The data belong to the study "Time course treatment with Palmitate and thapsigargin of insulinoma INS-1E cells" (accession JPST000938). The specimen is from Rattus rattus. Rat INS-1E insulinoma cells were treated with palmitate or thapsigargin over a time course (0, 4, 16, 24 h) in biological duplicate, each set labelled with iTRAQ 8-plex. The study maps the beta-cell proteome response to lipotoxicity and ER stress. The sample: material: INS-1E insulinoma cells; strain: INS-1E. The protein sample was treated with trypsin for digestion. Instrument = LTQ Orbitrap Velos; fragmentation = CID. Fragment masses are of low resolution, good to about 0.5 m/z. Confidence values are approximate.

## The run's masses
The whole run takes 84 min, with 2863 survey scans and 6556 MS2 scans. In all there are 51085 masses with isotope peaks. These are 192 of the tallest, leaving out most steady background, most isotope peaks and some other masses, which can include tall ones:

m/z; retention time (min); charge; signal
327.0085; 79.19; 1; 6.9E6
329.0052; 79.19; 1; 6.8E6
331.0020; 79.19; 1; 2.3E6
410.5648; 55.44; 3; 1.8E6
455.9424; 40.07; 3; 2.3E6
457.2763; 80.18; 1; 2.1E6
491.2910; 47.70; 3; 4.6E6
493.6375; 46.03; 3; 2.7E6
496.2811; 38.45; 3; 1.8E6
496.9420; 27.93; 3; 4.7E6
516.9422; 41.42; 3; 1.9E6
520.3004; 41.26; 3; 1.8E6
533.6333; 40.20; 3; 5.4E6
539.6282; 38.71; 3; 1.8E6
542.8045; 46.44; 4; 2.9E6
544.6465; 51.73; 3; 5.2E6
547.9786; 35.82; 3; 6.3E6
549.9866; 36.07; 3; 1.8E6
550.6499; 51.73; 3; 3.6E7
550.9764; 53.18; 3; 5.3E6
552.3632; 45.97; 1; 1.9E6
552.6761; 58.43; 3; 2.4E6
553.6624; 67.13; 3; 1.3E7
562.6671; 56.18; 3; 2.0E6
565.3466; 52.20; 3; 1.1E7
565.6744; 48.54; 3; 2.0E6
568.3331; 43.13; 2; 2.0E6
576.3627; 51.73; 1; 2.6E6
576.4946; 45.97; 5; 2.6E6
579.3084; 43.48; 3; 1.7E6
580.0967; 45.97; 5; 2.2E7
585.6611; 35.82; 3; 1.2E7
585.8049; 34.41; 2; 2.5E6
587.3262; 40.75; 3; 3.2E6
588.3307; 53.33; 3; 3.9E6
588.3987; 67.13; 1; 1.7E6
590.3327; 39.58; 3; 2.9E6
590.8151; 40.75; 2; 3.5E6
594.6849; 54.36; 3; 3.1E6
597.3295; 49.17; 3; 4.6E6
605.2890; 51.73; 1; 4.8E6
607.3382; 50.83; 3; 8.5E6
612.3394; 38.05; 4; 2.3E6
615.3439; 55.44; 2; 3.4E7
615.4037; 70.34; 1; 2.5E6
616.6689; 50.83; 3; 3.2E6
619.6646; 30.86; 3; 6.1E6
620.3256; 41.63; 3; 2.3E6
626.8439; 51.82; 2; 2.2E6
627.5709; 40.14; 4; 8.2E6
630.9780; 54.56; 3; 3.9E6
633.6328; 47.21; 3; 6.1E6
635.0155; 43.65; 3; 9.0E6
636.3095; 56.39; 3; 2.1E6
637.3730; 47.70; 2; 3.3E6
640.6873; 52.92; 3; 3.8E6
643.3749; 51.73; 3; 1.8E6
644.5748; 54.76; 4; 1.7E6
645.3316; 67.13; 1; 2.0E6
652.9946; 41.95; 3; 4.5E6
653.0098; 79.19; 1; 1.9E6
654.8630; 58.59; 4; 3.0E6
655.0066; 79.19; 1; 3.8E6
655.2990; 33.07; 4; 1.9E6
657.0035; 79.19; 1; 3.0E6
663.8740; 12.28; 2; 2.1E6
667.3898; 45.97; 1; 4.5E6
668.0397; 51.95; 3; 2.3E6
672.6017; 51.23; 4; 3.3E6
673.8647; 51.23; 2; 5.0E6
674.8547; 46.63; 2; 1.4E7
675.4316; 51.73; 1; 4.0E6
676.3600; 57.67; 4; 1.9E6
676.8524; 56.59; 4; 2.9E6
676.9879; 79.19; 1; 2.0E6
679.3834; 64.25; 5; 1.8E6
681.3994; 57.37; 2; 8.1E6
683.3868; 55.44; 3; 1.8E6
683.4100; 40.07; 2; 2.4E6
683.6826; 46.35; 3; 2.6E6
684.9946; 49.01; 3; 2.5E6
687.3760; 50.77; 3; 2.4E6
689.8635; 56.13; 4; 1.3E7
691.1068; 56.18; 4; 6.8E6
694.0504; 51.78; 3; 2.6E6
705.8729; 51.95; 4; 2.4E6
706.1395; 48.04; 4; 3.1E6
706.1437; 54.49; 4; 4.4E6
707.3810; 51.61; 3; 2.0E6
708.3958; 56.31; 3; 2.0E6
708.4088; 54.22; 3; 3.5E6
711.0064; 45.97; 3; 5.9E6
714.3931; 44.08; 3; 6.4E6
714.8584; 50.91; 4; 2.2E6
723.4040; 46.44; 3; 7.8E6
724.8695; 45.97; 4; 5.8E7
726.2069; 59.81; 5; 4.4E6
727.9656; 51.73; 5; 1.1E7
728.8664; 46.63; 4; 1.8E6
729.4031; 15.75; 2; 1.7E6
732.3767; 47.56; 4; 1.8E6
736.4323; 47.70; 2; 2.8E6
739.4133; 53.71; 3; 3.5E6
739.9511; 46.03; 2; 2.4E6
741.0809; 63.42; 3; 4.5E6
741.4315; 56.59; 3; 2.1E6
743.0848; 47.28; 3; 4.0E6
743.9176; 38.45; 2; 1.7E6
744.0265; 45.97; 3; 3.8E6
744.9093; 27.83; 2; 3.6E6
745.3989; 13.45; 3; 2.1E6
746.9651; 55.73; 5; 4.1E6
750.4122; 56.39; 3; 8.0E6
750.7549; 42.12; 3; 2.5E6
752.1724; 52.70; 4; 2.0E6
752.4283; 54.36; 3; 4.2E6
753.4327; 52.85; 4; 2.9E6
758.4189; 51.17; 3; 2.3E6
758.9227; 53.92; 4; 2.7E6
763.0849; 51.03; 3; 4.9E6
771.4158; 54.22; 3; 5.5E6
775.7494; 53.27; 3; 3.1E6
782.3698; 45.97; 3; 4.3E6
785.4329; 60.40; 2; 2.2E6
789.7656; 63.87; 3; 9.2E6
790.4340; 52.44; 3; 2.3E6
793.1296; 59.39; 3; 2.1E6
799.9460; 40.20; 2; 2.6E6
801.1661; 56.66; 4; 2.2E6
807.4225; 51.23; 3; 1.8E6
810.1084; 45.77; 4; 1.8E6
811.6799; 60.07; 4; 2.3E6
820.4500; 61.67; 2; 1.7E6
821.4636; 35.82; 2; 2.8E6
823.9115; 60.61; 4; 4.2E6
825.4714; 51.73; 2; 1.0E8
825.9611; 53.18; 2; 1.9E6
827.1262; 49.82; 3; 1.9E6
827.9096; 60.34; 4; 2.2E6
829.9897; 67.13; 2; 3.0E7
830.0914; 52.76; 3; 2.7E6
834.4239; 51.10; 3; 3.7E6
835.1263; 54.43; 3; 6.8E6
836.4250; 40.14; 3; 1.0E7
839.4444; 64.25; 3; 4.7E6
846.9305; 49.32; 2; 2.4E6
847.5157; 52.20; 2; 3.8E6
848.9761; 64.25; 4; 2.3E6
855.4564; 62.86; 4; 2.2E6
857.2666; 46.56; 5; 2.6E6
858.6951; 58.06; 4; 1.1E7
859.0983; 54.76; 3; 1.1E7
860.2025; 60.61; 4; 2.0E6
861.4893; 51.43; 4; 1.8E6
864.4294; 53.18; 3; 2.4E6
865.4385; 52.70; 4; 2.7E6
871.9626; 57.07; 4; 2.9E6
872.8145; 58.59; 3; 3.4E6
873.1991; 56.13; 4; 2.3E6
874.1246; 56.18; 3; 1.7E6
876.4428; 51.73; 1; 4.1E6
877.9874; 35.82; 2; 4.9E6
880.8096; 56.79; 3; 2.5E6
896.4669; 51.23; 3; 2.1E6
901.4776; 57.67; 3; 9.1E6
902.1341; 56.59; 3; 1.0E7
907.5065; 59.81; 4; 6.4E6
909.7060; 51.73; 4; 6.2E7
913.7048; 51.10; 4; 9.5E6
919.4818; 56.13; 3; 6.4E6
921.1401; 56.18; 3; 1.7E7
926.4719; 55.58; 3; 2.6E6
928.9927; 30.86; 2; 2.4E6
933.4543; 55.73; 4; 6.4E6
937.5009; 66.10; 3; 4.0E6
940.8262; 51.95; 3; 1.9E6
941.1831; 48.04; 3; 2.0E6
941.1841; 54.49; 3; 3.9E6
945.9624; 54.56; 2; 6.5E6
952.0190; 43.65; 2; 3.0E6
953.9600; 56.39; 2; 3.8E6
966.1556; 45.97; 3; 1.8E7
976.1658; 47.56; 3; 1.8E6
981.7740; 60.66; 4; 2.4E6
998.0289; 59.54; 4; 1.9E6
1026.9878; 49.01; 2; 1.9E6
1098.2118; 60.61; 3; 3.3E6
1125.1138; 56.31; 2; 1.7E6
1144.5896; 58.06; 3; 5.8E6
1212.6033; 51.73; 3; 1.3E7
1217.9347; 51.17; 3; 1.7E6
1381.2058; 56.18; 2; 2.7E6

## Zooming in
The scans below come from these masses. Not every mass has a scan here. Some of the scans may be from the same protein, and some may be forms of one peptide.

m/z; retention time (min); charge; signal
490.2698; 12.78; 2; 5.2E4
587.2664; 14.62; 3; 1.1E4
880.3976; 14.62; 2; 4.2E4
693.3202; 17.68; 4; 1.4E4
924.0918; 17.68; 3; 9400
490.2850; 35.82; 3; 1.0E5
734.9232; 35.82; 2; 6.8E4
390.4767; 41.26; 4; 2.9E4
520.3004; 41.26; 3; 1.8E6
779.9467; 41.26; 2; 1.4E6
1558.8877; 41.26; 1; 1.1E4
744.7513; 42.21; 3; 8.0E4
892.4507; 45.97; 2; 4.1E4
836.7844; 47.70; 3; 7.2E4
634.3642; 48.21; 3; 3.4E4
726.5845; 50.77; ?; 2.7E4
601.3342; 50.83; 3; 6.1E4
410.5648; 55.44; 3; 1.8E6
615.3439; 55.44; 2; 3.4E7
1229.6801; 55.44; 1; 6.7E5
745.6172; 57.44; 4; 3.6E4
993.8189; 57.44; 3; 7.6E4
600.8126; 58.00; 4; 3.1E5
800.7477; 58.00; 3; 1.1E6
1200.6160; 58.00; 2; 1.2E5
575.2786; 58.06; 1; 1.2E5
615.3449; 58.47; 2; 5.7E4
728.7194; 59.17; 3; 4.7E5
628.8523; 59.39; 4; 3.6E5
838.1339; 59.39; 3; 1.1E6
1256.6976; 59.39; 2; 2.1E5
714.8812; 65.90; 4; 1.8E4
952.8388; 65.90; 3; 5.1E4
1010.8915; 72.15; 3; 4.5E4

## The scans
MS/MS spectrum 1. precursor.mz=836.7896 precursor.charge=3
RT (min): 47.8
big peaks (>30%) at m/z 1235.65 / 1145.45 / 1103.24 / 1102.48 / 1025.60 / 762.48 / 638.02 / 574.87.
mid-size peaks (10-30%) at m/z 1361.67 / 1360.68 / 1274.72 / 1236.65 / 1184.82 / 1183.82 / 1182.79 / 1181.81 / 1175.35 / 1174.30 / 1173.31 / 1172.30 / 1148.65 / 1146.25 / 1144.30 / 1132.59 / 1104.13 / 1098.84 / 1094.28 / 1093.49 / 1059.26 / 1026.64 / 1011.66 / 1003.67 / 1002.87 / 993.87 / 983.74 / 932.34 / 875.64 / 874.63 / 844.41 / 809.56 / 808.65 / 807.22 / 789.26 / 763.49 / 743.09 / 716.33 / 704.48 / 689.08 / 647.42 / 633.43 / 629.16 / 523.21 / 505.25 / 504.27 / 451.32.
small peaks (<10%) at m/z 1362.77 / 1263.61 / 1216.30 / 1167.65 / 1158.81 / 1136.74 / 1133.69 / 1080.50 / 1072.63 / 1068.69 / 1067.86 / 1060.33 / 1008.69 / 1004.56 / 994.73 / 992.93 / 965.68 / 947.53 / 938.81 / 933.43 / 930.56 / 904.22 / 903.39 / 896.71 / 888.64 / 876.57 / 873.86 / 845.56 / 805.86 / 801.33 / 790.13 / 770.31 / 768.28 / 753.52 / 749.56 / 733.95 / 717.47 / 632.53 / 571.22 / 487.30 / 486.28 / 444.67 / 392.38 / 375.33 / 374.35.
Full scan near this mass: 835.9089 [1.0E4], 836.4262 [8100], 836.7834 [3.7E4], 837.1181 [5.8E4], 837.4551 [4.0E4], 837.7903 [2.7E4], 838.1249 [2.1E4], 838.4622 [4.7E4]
Likeliest peptide: [+304.2054]-SIQEIQELDK[+304.2054]DD[-18.0106]ESLR
Estimated confidence: 40%
Competing matches: [+304.2054]-SIQEIQELDK[+304.2054]D[-18.0106]DESLR [40%]; [+304.2054]-SIQEIQELDK[+304.2054]DDE[-18.0106]SLR [5%]
These differ only in where the modification sits.
Source protein: Rho GDP-dissociation inhibitor 1 (Arhgdia, Q5XI73, Rattus norvegicus)
Peaks accounted for, taking the likeliest candidate: 375.33 -> y3; 392.38 -> b1; 486.28 -> y4-18; 504.27 -> y4; 574.87 -> y7^2; 632.53 -> y8^2; 633.43 -> b3; 689.08 -> y9^2; 716.33 -> y6; 717.47 -> y6 isotope; 753.52 -> y10^2; 762.48 -> b4; 763.49 -> b4 isotope; 873.86 -> y12^2; 875.64 -> b5; 876.57 -> b5 isotope; 938.81 -> y13^2; 1002.87 -> y14^2 or b12^2; 1003.67 -> b6; 1004.56 -> b6 isotope; 1067.86 -> b13^2; 1102.48 -> b14-18^2 or b14-17^2; 1132.59 -> b7; 1133.69 -> b7 isotope; 1148.65 -> y7; 1167.65 -> b15^2; 1263.61 -> y8; 1360.68 -> b9; 1361.67 -> b9 isotope

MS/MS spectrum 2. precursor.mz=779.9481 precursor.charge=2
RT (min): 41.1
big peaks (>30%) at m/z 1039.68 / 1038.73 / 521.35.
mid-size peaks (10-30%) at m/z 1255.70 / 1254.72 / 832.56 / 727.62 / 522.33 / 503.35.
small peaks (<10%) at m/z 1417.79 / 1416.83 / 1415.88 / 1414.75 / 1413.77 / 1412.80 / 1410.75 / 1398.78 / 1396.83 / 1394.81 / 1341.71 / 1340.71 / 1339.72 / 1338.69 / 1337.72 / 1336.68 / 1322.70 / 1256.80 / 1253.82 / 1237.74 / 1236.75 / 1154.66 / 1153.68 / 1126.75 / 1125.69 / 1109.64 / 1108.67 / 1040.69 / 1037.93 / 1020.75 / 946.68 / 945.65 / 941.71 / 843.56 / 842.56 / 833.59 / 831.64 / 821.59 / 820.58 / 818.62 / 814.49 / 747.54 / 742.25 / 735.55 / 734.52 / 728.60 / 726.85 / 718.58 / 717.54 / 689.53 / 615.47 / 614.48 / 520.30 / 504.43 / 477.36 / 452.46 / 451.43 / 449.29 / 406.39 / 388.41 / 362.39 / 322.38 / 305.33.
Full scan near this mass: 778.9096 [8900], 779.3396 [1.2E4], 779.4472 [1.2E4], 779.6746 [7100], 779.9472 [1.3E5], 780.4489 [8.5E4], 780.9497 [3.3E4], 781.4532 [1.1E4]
Likeliest peptide: [+304.2054]-TDPVDIYK[+304.2054]
Estimated confidence: 99%
Source protein: IQ motif containing GTPase activating protein 1 (Iqgap1, A0A8I6AJK7, Rattus norvegicus)
Peaks accounted for: 406.39 -> b1; 451.43 -> y1; 452.46 -> y1 isotope; 503.35 -> b2-18; 504.43 -> b2-18 isotope; 521.35 -> b2; 522.33 -> b2 isotope; 614.48 -> y2; 615.47 -> y2 isotope; 717.54 -> b4; 718.58 -> b4 isotope; 727.62 -> y3; 728.60 -> y3 isotope; 832.56 -> b5; 833.59 -> b5 isotope; 842.56 -> y4; 843.56 -> y4 isotope; 945.65 -> b6; 946.68 -> b6 isotope; 1020.75 -> y6-18; 1038.73 -> y6; 1039.68 -> y6 isotope; 1108.67 -> b7; 1109.64 -> b7 isotope; 1153.68 -> y7; 1154.66 -> y7 isotope

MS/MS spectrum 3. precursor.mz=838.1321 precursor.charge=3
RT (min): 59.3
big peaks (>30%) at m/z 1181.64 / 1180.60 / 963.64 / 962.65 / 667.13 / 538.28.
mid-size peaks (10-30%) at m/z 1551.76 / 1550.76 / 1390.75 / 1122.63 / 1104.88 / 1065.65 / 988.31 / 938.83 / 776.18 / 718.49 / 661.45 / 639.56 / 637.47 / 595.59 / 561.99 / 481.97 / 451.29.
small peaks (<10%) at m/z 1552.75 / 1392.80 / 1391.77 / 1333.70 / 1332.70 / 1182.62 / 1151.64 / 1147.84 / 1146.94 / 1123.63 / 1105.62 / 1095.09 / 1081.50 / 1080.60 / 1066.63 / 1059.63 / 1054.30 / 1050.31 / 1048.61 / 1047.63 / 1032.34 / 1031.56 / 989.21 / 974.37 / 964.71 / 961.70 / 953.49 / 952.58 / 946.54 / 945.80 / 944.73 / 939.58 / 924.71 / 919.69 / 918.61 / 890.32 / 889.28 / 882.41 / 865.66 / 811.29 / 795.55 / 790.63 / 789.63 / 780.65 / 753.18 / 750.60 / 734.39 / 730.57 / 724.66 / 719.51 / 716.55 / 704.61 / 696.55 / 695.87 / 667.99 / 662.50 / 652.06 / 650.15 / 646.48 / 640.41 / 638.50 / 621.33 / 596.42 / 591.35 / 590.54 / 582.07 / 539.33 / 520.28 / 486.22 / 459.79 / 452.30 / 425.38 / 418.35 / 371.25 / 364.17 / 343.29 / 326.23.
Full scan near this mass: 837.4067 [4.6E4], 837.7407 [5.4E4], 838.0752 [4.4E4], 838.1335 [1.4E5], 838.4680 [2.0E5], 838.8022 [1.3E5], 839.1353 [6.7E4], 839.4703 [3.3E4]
Likeliest peptide: [+304.2054]-ITAAGVTFDPLC[+57.0215]PDLVSK[+304.2054]
Estimated confidence: 99%
Source protein: Protein-glucosylgalactosylhydroxylysine glucosidase (Pgghg, A6HXL9, Rattus norvegicus)
Peaks accounted for: 418.35 -> b1; 451.29 -> y1; 452.30 -> y1 isotope; 481.97 -> y6^2; 538.28 -> y2; 539.33 -> y2 isotope; 561.99 -> y7^2; 590.54 -> b3; 637.47 -> y3; 638.50 -> y3 isotope; 639.56 -> b10^2; 661.45 -> b4; 662.50 -> b4 isotope; 667.13 -> y9^2; 695.87 -> b11^2; 718.49 -> b5; 719.51 -> b5 isotope; 724.66 -> y10^2; 750.60 -> y4; 776.18 -> b12^2; 865.66 -> y5; 918.61 -> b7; 919.69 -> b7 isotope; 938.83 -> b15^2; 962.65 -> y6; 963.64 -> y6 isotope; 988.31 -> b16^2; 1031.56 -> b17^2; 1047.63 -> b8-18; 1048.61 -> b8-18 isotope; 1065.65 -> b8; 1066.63 -> b8 isotope; 1105.62 -> y7-17; 1122.63 -> y7; 1123.63 -> y7 isotope; 1180.60 -> b9; 1181.64 -> b9 isotope; 1332.70 -> y9; 1333.70 -> y9 isotope; 1390.75 -> b11; 1391.77 -> b11 isotope; 1550.76 -> b12; 1551.76 -> b12 isotope

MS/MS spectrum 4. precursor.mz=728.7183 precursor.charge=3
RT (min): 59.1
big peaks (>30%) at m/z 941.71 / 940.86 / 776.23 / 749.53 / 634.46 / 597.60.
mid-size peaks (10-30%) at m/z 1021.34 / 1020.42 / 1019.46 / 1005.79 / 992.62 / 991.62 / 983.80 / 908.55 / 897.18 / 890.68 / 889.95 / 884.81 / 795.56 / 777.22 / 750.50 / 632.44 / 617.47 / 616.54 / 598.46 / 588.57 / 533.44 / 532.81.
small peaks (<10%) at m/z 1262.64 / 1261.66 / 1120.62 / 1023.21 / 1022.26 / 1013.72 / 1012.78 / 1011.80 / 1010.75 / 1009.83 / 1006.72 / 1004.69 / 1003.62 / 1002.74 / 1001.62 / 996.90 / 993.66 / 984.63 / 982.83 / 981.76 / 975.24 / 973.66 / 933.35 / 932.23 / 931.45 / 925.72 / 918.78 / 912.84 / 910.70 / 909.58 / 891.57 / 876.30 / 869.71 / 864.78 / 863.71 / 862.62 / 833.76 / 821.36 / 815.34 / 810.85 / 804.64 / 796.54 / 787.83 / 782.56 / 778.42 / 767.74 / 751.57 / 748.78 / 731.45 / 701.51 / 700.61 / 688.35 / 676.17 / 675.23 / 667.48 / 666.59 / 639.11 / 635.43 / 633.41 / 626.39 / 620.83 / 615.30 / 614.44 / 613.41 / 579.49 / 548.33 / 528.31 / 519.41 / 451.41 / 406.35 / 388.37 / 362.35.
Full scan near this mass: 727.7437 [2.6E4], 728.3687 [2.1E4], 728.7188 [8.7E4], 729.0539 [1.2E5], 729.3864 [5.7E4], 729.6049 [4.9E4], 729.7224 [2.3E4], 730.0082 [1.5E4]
Likeliest peptide: [+304.2054]-TIDDLEERLYSQLER
Estimated confidence: 99%
Source protein: Isoform 3 of Tropomyosin alpha-3 chain (Tpm3, Q63610-3, Rattus norvegicus)
Peaks accounted for: 406.35 -> b1; 519.41 -> b2; 532.81 -> y8^2; 588.57 -> y9-18^2; 597.60 -> y9^2; 614.44 -> y5-18; 616.54 -> b3-18; 632.44 -> y5; 633.41 -> y5 isotope; 634.46 -> b3; 635.43 -> b3 isotope; 731.45 -> b4-18; 749.53 -> b4; 750.50 -> b4 isotope; 776.23 -> y12^2; 795.56 -> y6; 796.54 -> y6 isotope; 833.76 -> y13^2; 862.62 -> b5; 863.71 -> b5 isotope; 884.81 -> b12^2; 889.95 -> y14^2; 908.55 -> y7; 909.58 -> y7 isotope; 932.23 -> b13-18^2; 940.86 -> b13^2; 991.62 -> b6; 992.62 -> b6 isotope; 1005.79 -> b14^2; 1120.62 -> b7

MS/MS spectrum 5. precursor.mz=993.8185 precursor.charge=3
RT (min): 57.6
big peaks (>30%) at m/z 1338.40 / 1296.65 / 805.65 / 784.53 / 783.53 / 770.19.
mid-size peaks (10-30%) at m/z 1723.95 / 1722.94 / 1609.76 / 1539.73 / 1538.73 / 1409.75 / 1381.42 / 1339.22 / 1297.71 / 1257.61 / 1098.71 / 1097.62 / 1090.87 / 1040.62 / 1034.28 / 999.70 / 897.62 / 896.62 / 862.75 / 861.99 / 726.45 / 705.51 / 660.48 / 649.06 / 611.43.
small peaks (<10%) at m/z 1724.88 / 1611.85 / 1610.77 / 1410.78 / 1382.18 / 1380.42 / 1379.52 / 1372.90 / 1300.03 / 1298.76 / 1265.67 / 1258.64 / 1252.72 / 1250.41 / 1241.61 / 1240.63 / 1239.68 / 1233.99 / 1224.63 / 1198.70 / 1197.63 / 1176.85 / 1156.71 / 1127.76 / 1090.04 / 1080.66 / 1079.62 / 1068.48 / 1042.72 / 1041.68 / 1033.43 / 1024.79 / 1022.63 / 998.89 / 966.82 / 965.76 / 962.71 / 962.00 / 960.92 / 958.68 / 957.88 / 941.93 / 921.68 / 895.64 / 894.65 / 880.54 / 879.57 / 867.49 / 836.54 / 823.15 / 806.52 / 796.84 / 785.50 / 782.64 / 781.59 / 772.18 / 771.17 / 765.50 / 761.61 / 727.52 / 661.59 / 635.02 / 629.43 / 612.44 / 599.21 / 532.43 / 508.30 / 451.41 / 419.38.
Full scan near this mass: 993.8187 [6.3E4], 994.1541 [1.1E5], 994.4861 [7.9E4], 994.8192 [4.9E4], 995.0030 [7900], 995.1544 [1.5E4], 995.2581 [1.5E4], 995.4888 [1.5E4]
Likeliest peptide: [+304.2054]-NLQTC[+57.0215]M[+15.9949]EVLEALC[+57.0215]GGSLGDC[+57.0215]K[+304.2054]
Estimated confidence: 99%
Source protein: N(alpha)-acetyltransferase 15, NatA auxiliary subunit (Naa15, D3ZD89, Rattus norvegicus)
Peaks accounted for: 419.38 -> b1; 451.41 -> y1; 532.43 -> b2; 611.43 -> y2; 612.44 -> y2 isotope; 629.43 -> y9^2; 649.06 -> b8^2; 660.48 -> b3; 661.59 -> b3 isotope; 705.51 -> b9^2; 726.45 -> y3; 727.52 -> y3 isotope; 761.61 -> b4; 765.50 -> y4-18; 770.19 -> b10^2; 783.53 -> y4; 784.53 -> y4 isotope; 805.65 -> b11^2; 861.99 -> b12^2; 896.62 -> y5; 897.62 -> y5 isotope; 921.68 -> b5; 1022.63 -> y7-18; 1040.62 -> y7; 1041.68 -> y7 isotope; 1068.48 -> b6; 1079.62 -> y8-18; 1097.62 -> y8; 1098.71 -> y8 isotope; 1127.76 -> b18^2; 1197.63 -> b7; 1198.70 -> b7 isotope; 1224.63 -> y19^2; 1239.68 -> y9-18; 1257.61 -> y9; 1258.64 -> y9 isotope; 1296.65 -> b8; 1297.71 -> b8 isotope; 1409.75 -> b9; 1410.78 -> b9 isotope; 1538.73 -> b10; 1539.73 -> b10 isotope; 1609.76 -> b11; 1610.77 -> b11 isotope; 1722.94 -> b12; 1723.95 -> b12 isotope

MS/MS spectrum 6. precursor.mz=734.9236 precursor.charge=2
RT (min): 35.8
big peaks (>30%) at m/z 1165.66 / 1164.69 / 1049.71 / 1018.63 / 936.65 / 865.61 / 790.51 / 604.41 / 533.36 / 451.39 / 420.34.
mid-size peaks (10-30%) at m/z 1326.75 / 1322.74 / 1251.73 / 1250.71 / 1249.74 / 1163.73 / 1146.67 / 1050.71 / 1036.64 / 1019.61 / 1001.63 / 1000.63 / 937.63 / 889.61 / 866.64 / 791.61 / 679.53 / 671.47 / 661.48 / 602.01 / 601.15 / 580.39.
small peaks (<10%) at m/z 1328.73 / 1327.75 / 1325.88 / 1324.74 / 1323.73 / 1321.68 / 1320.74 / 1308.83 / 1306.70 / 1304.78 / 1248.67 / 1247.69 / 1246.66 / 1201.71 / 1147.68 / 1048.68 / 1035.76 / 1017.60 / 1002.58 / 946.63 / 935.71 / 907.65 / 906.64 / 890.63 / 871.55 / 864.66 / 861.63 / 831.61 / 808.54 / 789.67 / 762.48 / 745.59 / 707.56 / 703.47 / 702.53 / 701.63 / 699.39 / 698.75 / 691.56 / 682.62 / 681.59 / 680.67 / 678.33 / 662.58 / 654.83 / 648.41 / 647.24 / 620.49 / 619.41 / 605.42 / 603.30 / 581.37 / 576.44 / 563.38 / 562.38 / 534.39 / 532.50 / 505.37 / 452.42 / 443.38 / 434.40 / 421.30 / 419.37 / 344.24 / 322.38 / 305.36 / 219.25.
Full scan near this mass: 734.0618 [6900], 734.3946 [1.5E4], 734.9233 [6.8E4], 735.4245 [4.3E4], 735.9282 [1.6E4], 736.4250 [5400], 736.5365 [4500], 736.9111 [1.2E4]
Likeliest peptide: [+304.2054]-DLAGEVEK[+304.2054]
Estimated confidence: 99%
Source protein: AP-1 complex subunit gamma (Ap1g1, A0A8I5Y697, Rattus norvegicus)
Peaks accounted for: 420.34 -> b1; 421.30 -> b1 isotope; 434.40 -> y1-17; 451.39 -> y1; 452.42 -> y1 isotope; 505.37 -> a2; 533.36 -> b2; 534.39 -> b2 isotope; 562.38 -> y2-18; 576.44 -> a3; 580.39 -> y2; 581.37 -> y2 isotope; 604.41 -> b3; 605.42 -> b3 isotope; 661.48 -> b4; 679.53 -> y3; 680.67 -> y3 isotope; 762.48 -> a5; 790.51 -> b5; 791.61 -> b5 isotope; 808.54 -> y4; 861.63 -> a6; 865.61 -> y5; 866.64 -> y5 isotope; 871.55 -> b6-18; 889.61 -> b6; 890.63 -> b6 isotope; 936.65 -> y6; 937.63 -> y6 isotope; 1000.63 -> b7-18; 1018.63 -> b7; 1019.61 -> b7 isotope; 1049.71 -> y7; 1050.71 -> y7 isotope

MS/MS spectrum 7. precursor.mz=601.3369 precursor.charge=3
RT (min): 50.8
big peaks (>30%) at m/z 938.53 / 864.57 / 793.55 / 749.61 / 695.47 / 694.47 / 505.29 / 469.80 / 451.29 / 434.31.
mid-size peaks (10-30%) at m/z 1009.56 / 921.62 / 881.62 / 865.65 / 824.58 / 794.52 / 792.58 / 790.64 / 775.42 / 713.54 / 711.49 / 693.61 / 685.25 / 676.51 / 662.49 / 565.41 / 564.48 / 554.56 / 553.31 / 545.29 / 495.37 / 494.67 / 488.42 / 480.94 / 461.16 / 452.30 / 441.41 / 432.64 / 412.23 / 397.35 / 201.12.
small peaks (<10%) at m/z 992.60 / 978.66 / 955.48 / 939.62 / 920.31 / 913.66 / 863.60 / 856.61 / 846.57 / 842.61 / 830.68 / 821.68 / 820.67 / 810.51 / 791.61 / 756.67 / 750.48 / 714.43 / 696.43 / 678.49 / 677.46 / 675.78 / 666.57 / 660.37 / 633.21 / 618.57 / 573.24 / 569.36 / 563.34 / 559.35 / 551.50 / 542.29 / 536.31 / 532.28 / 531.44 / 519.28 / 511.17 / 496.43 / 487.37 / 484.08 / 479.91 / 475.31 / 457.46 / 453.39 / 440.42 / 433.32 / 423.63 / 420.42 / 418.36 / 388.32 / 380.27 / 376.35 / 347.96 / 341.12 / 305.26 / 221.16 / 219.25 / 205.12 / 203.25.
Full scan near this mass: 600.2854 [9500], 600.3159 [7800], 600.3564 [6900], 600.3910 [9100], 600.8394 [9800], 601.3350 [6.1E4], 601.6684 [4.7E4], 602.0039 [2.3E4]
Likeliest peptide: [+304.2054]-EFLVAGGE[-18.0106]DFK[+304.2054]
Estimated confidence: 50%
Competing matches: [+304.2054]-EFLVAGGED[-18.0106]FK[+304.2054] [35%]
These differ only in where the modification sits.
Source protein: Serine-threonine kinase receptor-associated protein (Strap, Q5XIG8, Rattus norvegicus)
Peaks accounted for, taking the likeliest candidate: 434.31 -> b1; 441.41 -> y5^2; 451.29 -> y1; 452.30 -> y1 isotope; 469.80 -> y6^2; 480.94 -> b7-18^2; 505.29 -> y7^2; 545.29 -> b8^2; 553.31 -> a2; 563.34 -> b2-18; 685.25 -> y10^2; 694.47 -> b3; 695.47 -> b3 isotope; 713.54 -> y3; 714.43 -> y3 isotope; 793.55 -> b4; 794.52 -> b4 isotope; 824.58 -> y4; 846.57 -> b5-18; 864.57 -> b5; 865.65 -> b5 isotope; 881.62 -> y5; 921.62 -> b6; 938.53 -> y6; 939.62 -> y6 isotope; 978.66 -> b7; 992.60 -> y7-17; 1009.56 -> y7

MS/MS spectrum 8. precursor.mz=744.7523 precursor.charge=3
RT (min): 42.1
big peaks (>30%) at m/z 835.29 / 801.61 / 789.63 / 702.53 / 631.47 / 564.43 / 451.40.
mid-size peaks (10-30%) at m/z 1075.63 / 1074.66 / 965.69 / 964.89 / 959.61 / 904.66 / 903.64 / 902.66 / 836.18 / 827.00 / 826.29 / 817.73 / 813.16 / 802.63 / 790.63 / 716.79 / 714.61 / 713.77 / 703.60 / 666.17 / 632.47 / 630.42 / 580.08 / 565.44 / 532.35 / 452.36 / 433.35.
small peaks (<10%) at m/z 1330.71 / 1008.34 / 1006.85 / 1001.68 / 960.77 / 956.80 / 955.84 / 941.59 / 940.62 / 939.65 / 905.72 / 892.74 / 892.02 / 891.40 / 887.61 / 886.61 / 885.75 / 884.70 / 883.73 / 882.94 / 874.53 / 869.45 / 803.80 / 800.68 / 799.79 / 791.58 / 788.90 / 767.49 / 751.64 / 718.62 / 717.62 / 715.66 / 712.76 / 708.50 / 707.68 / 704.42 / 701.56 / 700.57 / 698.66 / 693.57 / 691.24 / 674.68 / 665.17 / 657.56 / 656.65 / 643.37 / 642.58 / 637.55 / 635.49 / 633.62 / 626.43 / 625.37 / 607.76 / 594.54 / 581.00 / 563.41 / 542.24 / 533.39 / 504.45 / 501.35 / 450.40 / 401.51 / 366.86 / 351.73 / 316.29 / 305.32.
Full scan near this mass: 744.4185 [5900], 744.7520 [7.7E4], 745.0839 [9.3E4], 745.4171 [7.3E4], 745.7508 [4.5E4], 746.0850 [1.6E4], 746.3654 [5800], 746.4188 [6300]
Likeliest peptide: [+304.2054]-QVVAVTGDGT[-18.0106]NDGPALK[+304.2054]
Estimated confidence: 80%
Competing matches: [+304.2054]-QVVAVTGD[-18.0106]GTNDGPALK[+304.2054] [5%]
These differ only in where the modification sits.
Source protein: Plasma membrane calcium-transporting ATPase 2 (Atp2b2, P11506, Rattus norvegicus) (or a close relative)
Peaks accounted for, taking the likeliest candidate: 366.86 -> y4^2; 433.35 -> b1; 451.40 -> y1; 452.36 -> y1 isotope; 504.45 -> a2; 532.35 -> b2; 533.39 -> b2 isotope; 564.43 -> y2; 565.44 -> y2 isotope; 580.08 -> y9^2; 631.47 -> b3; 632.47 -> b3 isotope; 635.49 -> y3; 637.55 -> y10^2; 665.17 -> b11^2; 666.17 -> y11^2; 702.53 -> b4; 703.60 -> b4 isotope; 716.79 -> y12^2; 789.63 -> y5; 790.63 -> y5 isotope; 801.61 -> b5 or y14^2; 835.29 -> b15^2; 884.70 -> b6-18; 885.75 -> b6-18 isotope; 886.61 -> y6-18; 902.66 -> b6; 903.64 -> b6 isotope; 904.66 -> y6; 905.72 -> y6 isotope; 959.61 -> b7; 960.77 -> b7 isotope; 1074.66 -> b8; 1075.63 -> b8 isotope; 1330.71 -> y11

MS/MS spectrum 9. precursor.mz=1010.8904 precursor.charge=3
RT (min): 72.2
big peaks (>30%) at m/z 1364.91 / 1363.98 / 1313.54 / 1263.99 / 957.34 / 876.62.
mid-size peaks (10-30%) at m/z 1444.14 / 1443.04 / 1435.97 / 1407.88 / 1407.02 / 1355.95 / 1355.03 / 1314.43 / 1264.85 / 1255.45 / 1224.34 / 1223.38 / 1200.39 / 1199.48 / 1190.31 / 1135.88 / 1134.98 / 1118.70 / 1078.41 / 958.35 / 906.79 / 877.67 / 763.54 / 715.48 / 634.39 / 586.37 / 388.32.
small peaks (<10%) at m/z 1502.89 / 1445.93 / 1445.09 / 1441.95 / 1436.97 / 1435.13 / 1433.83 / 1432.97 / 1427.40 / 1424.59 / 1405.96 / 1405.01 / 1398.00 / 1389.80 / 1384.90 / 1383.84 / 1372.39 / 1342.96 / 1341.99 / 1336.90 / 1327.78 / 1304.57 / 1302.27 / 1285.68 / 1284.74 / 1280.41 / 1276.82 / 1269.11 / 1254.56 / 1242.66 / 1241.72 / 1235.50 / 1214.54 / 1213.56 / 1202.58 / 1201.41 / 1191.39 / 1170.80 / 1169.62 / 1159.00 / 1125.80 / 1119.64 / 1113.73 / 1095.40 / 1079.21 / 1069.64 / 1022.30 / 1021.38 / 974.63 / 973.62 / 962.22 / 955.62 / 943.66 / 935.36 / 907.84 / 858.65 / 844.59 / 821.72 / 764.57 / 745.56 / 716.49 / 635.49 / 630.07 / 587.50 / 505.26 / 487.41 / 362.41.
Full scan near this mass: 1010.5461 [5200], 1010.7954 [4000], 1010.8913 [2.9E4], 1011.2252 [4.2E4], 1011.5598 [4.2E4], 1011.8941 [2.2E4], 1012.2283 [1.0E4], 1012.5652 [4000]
Likeliest peptide: [+304.2054]-TVEELLETGLIQVATREEELNAIR
Estimated confidence: 99%
Source protein: Kinectin 1 (Ktn1, A0A8I6A4W2, Rattus norvegicus)
Peaks accounted for: 505.26 -> b2; 586.37 -> y5; 587.50 -> y5 isotope; 634.39 -> b3; 635.49 -> b3 isotope; 715.48 -> y6; 716.49 -> y6 isotope; 763.54 -> b4; 764.57 -> b4 isotope; 821.72 -> y14^2; 844.59 -> y7; 876.62 -> b5; 877.67 -> b5 isotope; 906.79 -> y16^2; 955.62 -> y8-18; 957.34 -> y17^2; 973.62 -> y8; 974.63 -> y8 isotope; 1078.41 -> y19^2; 1118.70 -> b7; 1119.64 -> b7 isotope; 1134.98 -> y20^2; 1190.31 -> y21-18^2; 1199.48 -> y21^2; 1223.38 -> b19^2; 1263.99 -> y22^2; 1276.82 -> b9; 1284.74 -> y11-17; 1285.68 -> y11-17 isotope; 1313.54 -> y23^2; 1336.90 -> b21^2; 1372.39 -> b22^2; 1389.80 -> b10; 1502.89 -> b11

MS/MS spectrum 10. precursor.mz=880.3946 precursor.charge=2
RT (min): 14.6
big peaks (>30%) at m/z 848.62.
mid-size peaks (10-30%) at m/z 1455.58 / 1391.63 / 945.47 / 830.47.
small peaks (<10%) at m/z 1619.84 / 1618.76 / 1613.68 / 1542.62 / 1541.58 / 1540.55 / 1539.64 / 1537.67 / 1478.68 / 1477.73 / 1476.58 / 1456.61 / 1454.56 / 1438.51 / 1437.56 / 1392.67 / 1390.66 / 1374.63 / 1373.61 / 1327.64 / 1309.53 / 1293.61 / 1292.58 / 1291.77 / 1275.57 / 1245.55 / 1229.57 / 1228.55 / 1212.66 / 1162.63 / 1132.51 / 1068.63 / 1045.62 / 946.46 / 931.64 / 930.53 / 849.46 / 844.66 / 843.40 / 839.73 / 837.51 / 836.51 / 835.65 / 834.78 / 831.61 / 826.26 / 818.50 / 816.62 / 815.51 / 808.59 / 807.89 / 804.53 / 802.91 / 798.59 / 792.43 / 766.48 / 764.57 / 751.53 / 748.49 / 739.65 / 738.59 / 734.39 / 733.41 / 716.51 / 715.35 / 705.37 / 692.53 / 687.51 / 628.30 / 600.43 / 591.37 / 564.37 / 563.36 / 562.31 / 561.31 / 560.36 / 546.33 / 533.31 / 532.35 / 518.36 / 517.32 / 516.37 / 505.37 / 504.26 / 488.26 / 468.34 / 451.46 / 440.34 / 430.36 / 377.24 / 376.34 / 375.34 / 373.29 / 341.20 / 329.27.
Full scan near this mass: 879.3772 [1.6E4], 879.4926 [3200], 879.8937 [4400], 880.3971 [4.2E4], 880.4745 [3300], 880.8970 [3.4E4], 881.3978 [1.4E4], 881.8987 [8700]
Likeliest peptide: [+304.2054]-YC[+57.0215]SDDC[+57.0215]GM[+15.9949]K[+304.2054]
Estimated confidence: 99%
Source protein: CXXC-type zinc finger protein 1 (Cxxc1, F7EKZ5, Rattus norvegicus)
Peaks accounted for: 451.46 -> y1; 468.34 -> b1; 815.51 -> y4; 816.62 -> y4 isotope; 830.47 -> b4; 831.61 -> b4 isotope; 930.53 -> y5; 931.64 -> y5 isotope; 945.47 -> b5; 946.46 -> b5 isotope; 1292.58 -> y8; 1293.61 -> y8 isotope; 1309.53 -> b8

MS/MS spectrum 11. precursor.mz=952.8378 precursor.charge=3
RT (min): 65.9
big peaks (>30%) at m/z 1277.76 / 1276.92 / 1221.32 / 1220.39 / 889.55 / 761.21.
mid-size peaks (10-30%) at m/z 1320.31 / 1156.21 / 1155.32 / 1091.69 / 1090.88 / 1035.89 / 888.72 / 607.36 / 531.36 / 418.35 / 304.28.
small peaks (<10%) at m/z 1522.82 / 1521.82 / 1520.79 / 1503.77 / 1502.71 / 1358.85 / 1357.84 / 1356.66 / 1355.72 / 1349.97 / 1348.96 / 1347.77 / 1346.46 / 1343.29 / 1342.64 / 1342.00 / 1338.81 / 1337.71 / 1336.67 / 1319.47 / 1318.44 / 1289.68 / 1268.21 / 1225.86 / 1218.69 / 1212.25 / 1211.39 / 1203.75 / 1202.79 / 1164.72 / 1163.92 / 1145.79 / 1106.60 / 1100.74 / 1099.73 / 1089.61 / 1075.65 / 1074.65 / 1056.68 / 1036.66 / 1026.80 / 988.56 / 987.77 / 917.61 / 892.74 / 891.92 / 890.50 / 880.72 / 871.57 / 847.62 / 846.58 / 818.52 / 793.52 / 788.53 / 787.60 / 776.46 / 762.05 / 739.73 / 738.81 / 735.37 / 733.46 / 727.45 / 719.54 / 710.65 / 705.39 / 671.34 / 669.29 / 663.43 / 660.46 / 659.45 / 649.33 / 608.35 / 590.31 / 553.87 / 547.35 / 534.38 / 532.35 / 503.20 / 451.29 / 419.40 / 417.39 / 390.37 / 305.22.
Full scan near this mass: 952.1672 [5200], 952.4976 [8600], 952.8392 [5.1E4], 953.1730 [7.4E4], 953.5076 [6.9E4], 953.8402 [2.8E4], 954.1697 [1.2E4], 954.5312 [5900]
Likeliest peptide: [+304.2054]-ILQQGTEFDTLAETVLADRFER
Estimated confidence: 99%
Source protein: Neurofibromin (Nf1, P97526, Rattus norvegicus)
Peaks accounted for: 304.28 -> y2; 390.37 -> a1; 418.35 -> b1; 419.40 -> b1 isotope; 451.29 -> y3; 531.36 -> b2; 532.35 -> b2 isotope; 590.31 -> y4-17; 607.36 -> y4; 608.35 -> y4 isotope; 659.45 -> b3; 660.46 -> b3 isotope; 705.39 -> y5-17; 761.21 -> y13^2; 787.60 -> b4; 793.52 -> y6; 818.52 -> y14^2; 889.55 -> y7-17; 890.50 -> y7-17 isotope; 988.56 -> y8-17; 1035.89 -> y18^2; 1074.65 -> b7; 1075.65 -> b7 isotope; 1089.61 -> y9-17; 1090.88 -> y19-18^2 or y19-17^2; 1099.73 -> y19^2; 1106.60 -> y9; 1220.39 -> y21^2; 1268.21 -> b20-18^2; 1276.92 -> b20^2; 1336.67 -> b9; 1337.71 -> b9 isotope; 1342.00 -> b21^2; 1520.79 -> y13; 1521.82 -> y13 isotope

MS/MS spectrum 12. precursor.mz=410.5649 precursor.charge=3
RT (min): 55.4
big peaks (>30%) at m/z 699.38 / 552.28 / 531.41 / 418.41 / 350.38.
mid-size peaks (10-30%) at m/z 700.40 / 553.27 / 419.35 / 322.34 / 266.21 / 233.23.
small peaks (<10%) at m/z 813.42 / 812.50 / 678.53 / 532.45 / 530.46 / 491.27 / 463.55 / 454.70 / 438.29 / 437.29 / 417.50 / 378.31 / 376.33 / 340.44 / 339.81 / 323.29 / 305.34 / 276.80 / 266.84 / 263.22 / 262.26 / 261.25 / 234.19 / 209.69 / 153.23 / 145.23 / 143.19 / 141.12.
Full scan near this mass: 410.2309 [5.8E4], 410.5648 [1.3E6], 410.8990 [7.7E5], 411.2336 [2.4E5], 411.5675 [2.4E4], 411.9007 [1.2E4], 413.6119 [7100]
Likeliest peptide: [+304.2054]-IIFDDFR
Estimated confidence: 99%
Source protein: Dolichyl-diphosphooligosaccharide--protein glycosyltransferase subunit STT3A (Stt3a, A0A8I6AND0, Rattus norvegicus)
Peaks accounted for: 209.69 -> b1^2; 266.21 -> b2^2; 305.34 -> y2-17; 322.34 -> y2; 339.81 -> b3^2; 350.38 -> y5^2; 418.41 -> b1; 419.35 -> b1 isotope; 437.29 -> y3; 438.29 -> y3 isotope; 531.41 -> b2; 532.45 -> b2 isotope; 552.28 -> y4; 553.27 -> y4 isotope; 678.53 -> b3; 699.38 -> y5; 700.40 -> y5 isotope; 812.50 -> y6; 813.42 -> y6 isotope

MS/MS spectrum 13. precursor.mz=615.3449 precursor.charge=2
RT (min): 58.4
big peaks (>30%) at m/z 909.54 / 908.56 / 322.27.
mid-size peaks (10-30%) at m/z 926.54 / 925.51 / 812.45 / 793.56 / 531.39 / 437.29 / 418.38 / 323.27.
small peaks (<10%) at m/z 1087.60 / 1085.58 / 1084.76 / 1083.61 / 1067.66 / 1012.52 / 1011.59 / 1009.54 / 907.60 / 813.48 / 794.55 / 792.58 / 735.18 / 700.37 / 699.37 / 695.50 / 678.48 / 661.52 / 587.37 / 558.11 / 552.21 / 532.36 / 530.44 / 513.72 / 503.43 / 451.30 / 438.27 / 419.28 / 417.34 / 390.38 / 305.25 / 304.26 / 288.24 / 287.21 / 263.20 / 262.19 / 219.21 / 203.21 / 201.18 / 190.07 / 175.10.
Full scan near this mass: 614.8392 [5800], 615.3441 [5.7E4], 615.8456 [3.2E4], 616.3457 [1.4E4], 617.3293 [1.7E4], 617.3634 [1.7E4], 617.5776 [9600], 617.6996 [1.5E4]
The same neutral mass as scan 12, at another charge, but 3 min later. The peaks in common include that scan's b1, b2, b3, y2, y3, y5 and y6.
Likeliest peptide: [+304.2054]-IIFDDFR
Estimated confidence: 99%
Source protein: Dolichyl-diphosphooligosaccharide--protein glycosyltransferase subunit STT3A (Stt3a, A0A8I6AND0, Rattus norvegicus)
Peaks accounted for: 304.26 -> y2-18; 305.25 -> y2-17; 322.27 -> y2; 390.38 -> a1; 418.38 -> b1; 437.29 -> y3; 438.27 -> y3 isotope; 531.39 -> b2; 532.36 -> b2 isotope; 678.48 -> b3; 699.37 -> y5; 700.37 -> y5 isotope; 793.56 -> b4; 812.45 -> y6; 813.48 -> y6 isotope; 908.56 -> b5; 909.54 -> b5 isotope

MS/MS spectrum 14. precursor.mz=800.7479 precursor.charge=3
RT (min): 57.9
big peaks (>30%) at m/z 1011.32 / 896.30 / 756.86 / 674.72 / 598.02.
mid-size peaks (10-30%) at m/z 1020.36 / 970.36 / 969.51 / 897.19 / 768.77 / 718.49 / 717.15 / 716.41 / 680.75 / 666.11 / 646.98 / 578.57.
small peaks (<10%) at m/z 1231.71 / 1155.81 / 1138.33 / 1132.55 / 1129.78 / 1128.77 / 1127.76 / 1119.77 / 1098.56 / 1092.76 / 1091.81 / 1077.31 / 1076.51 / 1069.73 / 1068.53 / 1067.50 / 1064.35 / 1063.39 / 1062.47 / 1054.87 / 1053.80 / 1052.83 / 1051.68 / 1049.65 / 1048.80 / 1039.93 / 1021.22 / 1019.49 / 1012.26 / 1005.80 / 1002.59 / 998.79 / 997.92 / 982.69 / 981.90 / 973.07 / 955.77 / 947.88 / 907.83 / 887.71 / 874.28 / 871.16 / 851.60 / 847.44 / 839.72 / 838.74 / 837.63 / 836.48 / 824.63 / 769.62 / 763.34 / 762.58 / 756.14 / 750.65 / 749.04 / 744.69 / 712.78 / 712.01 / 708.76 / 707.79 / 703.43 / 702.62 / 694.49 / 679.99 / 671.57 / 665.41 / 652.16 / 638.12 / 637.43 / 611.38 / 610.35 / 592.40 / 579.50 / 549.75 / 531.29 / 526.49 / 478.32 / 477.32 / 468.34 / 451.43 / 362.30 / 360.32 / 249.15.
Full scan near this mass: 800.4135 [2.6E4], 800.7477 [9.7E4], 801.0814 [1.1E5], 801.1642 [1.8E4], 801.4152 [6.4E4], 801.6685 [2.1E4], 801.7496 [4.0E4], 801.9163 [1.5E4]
Likeliest peptide: [+304.2054]-FRK[+304.2054]DFEPFDFTLDD
Estimated confidence: 99%
Source protein: CWF19-like protein 1 (Cwf19l1, A6JHE9, Rattus norvegicus)
Peaks accounted for: 249.15 -> y2; 362.30 -> y3; 578.57 -> b4^2; 598.02 -> b9^3; 610.35 -> y5; 646.98 -> b10^3; 716.41 -> b6^2; 718.49 -> b12^3; 838.74 -> b8^2; 896.30 -> b9^2; 969.51 -> y8 or b10^2; 1011.32 -> b11-18^2; 1020.36 -> b11^2; 1098.56 -> y9; 1155.81 -> b4

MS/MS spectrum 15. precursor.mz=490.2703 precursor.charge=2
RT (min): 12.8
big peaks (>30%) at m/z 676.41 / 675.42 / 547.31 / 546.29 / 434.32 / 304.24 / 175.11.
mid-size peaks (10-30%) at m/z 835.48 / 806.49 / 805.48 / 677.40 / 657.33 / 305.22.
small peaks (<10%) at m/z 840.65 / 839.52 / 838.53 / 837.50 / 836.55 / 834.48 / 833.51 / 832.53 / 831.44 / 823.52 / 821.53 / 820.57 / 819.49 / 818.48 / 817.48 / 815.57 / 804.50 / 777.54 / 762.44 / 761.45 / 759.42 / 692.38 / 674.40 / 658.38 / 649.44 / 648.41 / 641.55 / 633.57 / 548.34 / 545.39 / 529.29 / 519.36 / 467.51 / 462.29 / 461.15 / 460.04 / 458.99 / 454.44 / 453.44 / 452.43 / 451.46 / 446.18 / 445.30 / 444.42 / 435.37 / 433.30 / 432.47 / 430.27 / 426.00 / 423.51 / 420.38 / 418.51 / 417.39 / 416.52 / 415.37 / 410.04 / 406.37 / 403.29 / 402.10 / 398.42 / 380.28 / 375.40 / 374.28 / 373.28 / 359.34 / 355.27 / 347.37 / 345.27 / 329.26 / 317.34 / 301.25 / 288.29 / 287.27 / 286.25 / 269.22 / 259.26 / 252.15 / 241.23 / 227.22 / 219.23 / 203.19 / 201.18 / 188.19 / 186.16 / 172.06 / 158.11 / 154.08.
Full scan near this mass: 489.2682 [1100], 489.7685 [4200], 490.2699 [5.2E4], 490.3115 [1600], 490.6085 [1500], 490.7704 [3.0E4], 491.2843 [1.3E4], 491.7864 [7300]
Likeliest peptide: unidentified

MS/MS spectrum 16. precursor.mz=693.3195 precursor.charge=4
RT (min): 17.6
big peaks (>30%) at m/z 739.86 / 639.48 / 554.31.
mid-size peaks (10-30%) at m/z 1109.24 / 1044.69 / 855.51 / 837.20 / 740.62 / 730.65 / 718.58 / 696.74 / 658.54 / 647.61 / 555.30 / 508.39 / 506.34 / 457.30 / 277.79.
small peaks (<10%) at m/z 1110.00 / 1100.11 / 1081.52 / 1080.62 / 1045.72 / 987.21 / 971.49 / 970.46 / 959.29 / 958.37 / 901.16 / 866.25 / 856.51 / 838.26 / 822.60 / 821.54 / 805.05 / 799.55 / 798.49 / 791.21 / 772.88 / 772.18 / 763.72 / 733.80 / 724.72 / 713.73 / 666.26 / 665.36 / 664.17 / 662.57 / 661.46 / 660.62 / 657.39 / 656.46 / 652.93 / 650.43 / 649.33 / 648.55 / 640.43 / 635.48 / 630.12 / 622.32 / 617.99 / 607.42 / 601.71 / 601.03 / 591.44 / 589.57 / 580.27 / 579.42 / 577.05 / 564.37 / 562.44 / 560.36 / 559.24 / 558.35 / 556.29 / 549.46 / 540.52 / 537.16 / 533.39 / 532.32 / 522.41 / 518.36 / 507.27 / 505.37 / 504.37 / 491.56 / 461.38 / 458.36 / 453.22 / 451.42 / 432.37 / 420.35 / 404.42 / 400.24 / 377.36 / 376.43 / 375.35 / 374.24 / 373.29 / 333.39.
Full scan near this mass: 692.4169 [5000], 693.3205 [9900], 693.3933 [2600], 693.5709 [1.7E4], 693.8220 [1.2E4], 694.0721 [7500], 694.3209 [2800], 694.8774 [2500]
Likeliest peptide: [+304.2054]-ARM[+15.9949]REDYDSVEQDGDEPGPQR
Estimated confidence: 99%
Source protein: RNA-binding protein 8A (Rbm8a, Q27W01, Rattus norvegicus)
Peaks accounted for: 277.79 -> y5^2; 376.43 -> b1; 400.24 -> y3; 457.30 -> y4; 532.32 -> b2; 540.52 -> b6^2; 554.31 -> y5; 555.30 -> y5 isotope; 558.35 -> b11^3; 639.48 -> b13^3; 658.54 -> b14^3; 665.36 -> y6-18; 696.74 -> b15^3; 739.86 -> b16^3; 798.49 -> y7; 799.55 -> y7 isotope; 837.20 -> b11^2; 855.51 -> y8; 856.51 -> y8 isotope; 901.16 -> b12^2; 970.46 -> y9; 971.49 -> y9 isotope; 1044.69 -> b15^2; 1109.24 -> b16^2

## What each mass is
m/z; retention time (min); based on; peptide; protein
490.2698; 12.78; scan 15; no label; -
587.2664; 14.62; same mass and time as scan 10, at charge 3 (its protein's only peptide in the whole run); [+304.2054]-YC[+57.0215]SDDC[+57.0215]GM[+15.9949]K[+304.2054]; Cxxc1 (rests on one peptide)
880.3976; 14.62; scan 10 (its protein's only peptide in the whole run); [+304.2054]-YC[+57.0215]SDDC[+57.0215]GM[+15.9949]K[+304.2054]; Cxxc1 (rests on one peptide)
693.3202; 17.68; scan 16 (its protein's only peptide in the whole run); [+304.2054]-ARM[+15.9949]REDYDSVEQDGDEPGPQR; Rbm8a (rests on one peptide)
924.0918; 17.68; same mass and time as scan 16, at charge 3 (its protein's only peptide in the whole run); [+304.2054]-ARM[+15.9949]REDYDSVEQDGDEPGPQR; Rbm8a (rests on one peptide)
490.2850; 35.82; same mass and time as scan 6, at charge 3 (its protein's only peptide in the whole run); [+304.2054]-DLAGEVEK[+304.2054]; Ap1g1 (rests on one peptide)
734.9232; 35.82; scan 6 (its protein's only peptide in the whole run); [+304.2054]-DLAGEVEK[+304.2054]; Ap1g1 (rests on one peptide)
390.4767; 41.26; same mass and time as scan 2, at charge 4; [+304.2054]-TDPVDIYK[+304.2054]; Iqgap1
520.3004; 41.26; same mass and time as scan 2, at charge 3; [+304.2054]-TDPVDIYK[+304.2054]; Iqgap1
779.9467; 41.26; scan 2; [+304.2054]-TDPVDIYK[+304.2054]; Iqgap1
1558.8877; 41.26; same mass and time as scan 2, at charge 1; [+304.2054]-TDPVDIYK[+304.2054]; Iqgap1
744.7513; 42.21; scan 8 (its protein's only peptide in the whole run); [+304.2054]-QVVAVTGDGT[-18.0106]NDGPALK[+304.2054] (site uncertain); Atp2b2 (or a close relative) (rests on one peptide)
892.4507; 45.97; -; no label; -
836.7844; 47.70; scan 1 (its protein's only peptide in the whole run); [+304.2054]-SIQEIQELDK[+304.2054]DD[-18.0106]ESLR (site uncertain); Arhgdia (rests on one peptide)
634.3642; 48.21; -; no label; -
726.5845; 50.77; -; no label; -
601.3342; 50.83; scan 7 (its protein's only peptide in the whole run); [+304.2054]-EFLVAGGE[-18.0106]DFK[+304.2054] (site uncertain); Strap (rests on one peptide)
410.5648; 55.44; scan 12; [+304.2054]-IIFDDFR; Stt3a
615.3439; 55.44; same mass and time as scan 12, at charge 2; [+304.2054]-IIFDDFR; Stt3a
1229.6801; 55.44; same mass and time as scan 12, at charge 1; [+304.2054]-IIFDDFR; Stt3a
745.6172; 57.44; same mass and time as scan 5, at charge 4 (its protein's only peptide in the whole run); [+304.2054]-NLQTC[+57.0215]M[+15.9949]EVLEALC[+57.0215]GGSLGDC[+57.0215]K[+304.2054]; Naa15 (rests on one peptide)
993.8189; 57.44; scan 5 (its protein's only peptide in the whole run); [+304.2054]-NLQTC[+57.0215]M[+15.9949]EVLEALC[+57.0215]GGSLGDC[+57.0215]K[+304.2054]; Naa15 (rests on one peptide)
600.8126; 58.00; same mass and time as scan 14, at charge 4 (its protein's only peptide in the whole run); [+304.2054]-FRK[+304.2054]DFEPFDFTLDD; Cwf19l1 (rests on one peptide)
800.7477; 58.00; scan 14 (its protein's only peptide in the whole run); [+304.2054]-FRK[+304.2054]DFEPFDFTLDD; Cwf19l1 (rests on one peptide)
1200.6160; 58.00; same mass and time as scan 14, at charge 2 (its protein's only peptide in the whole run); [+304.2054]-FRK[+304.2054]DFEPFDFTLDD; Cwf19l1 (rests on one peptide)
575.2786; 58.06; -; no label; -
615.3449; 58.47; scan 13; [+304.2054]-IIFDDFR; Stt3a
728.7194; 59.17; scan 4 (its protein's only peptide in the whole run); [+304.2054]-TIDDLEERLYSQLER; Tpm3 (rests on one peptide)
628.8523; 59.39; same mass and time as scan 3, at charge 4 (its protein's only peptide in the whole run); [+304.2054]-ITAAGVTFDPLC[+57.0215]PDLVSK[+304.2054]; Pgghg (rests on one peptide)
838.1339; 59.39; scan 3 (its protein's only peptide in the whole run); [+304.2054]-ITAAGVTFDPLC[+57.0215]PDLVSK[+304.2054]; Pgghg (rests on one peptide)
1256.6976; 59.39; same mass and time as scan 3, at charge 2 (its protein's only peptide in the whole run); [+304.2054]-ITAAGVTFDPLC[+57.0215]PDLVSK[+304.2054]; Pgghg (rests on one peptide)
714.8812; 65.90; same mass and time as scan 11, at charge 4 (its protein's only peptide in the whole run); [+304.2054]-ILQQGTEFDTLAETVLADRFER; Nf1 (rests on one peptide)
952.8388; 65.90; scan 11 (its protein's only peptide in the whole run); [+304.2054]-ILQQGTEFDTLAETVLADRFER; Nf1 (rests on one peptide)
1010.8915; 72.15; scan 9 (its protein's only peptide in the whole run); [+304.2054]-TVEELLETGLIQVATREEELNAIR; Ktn1 (rests on one peptide)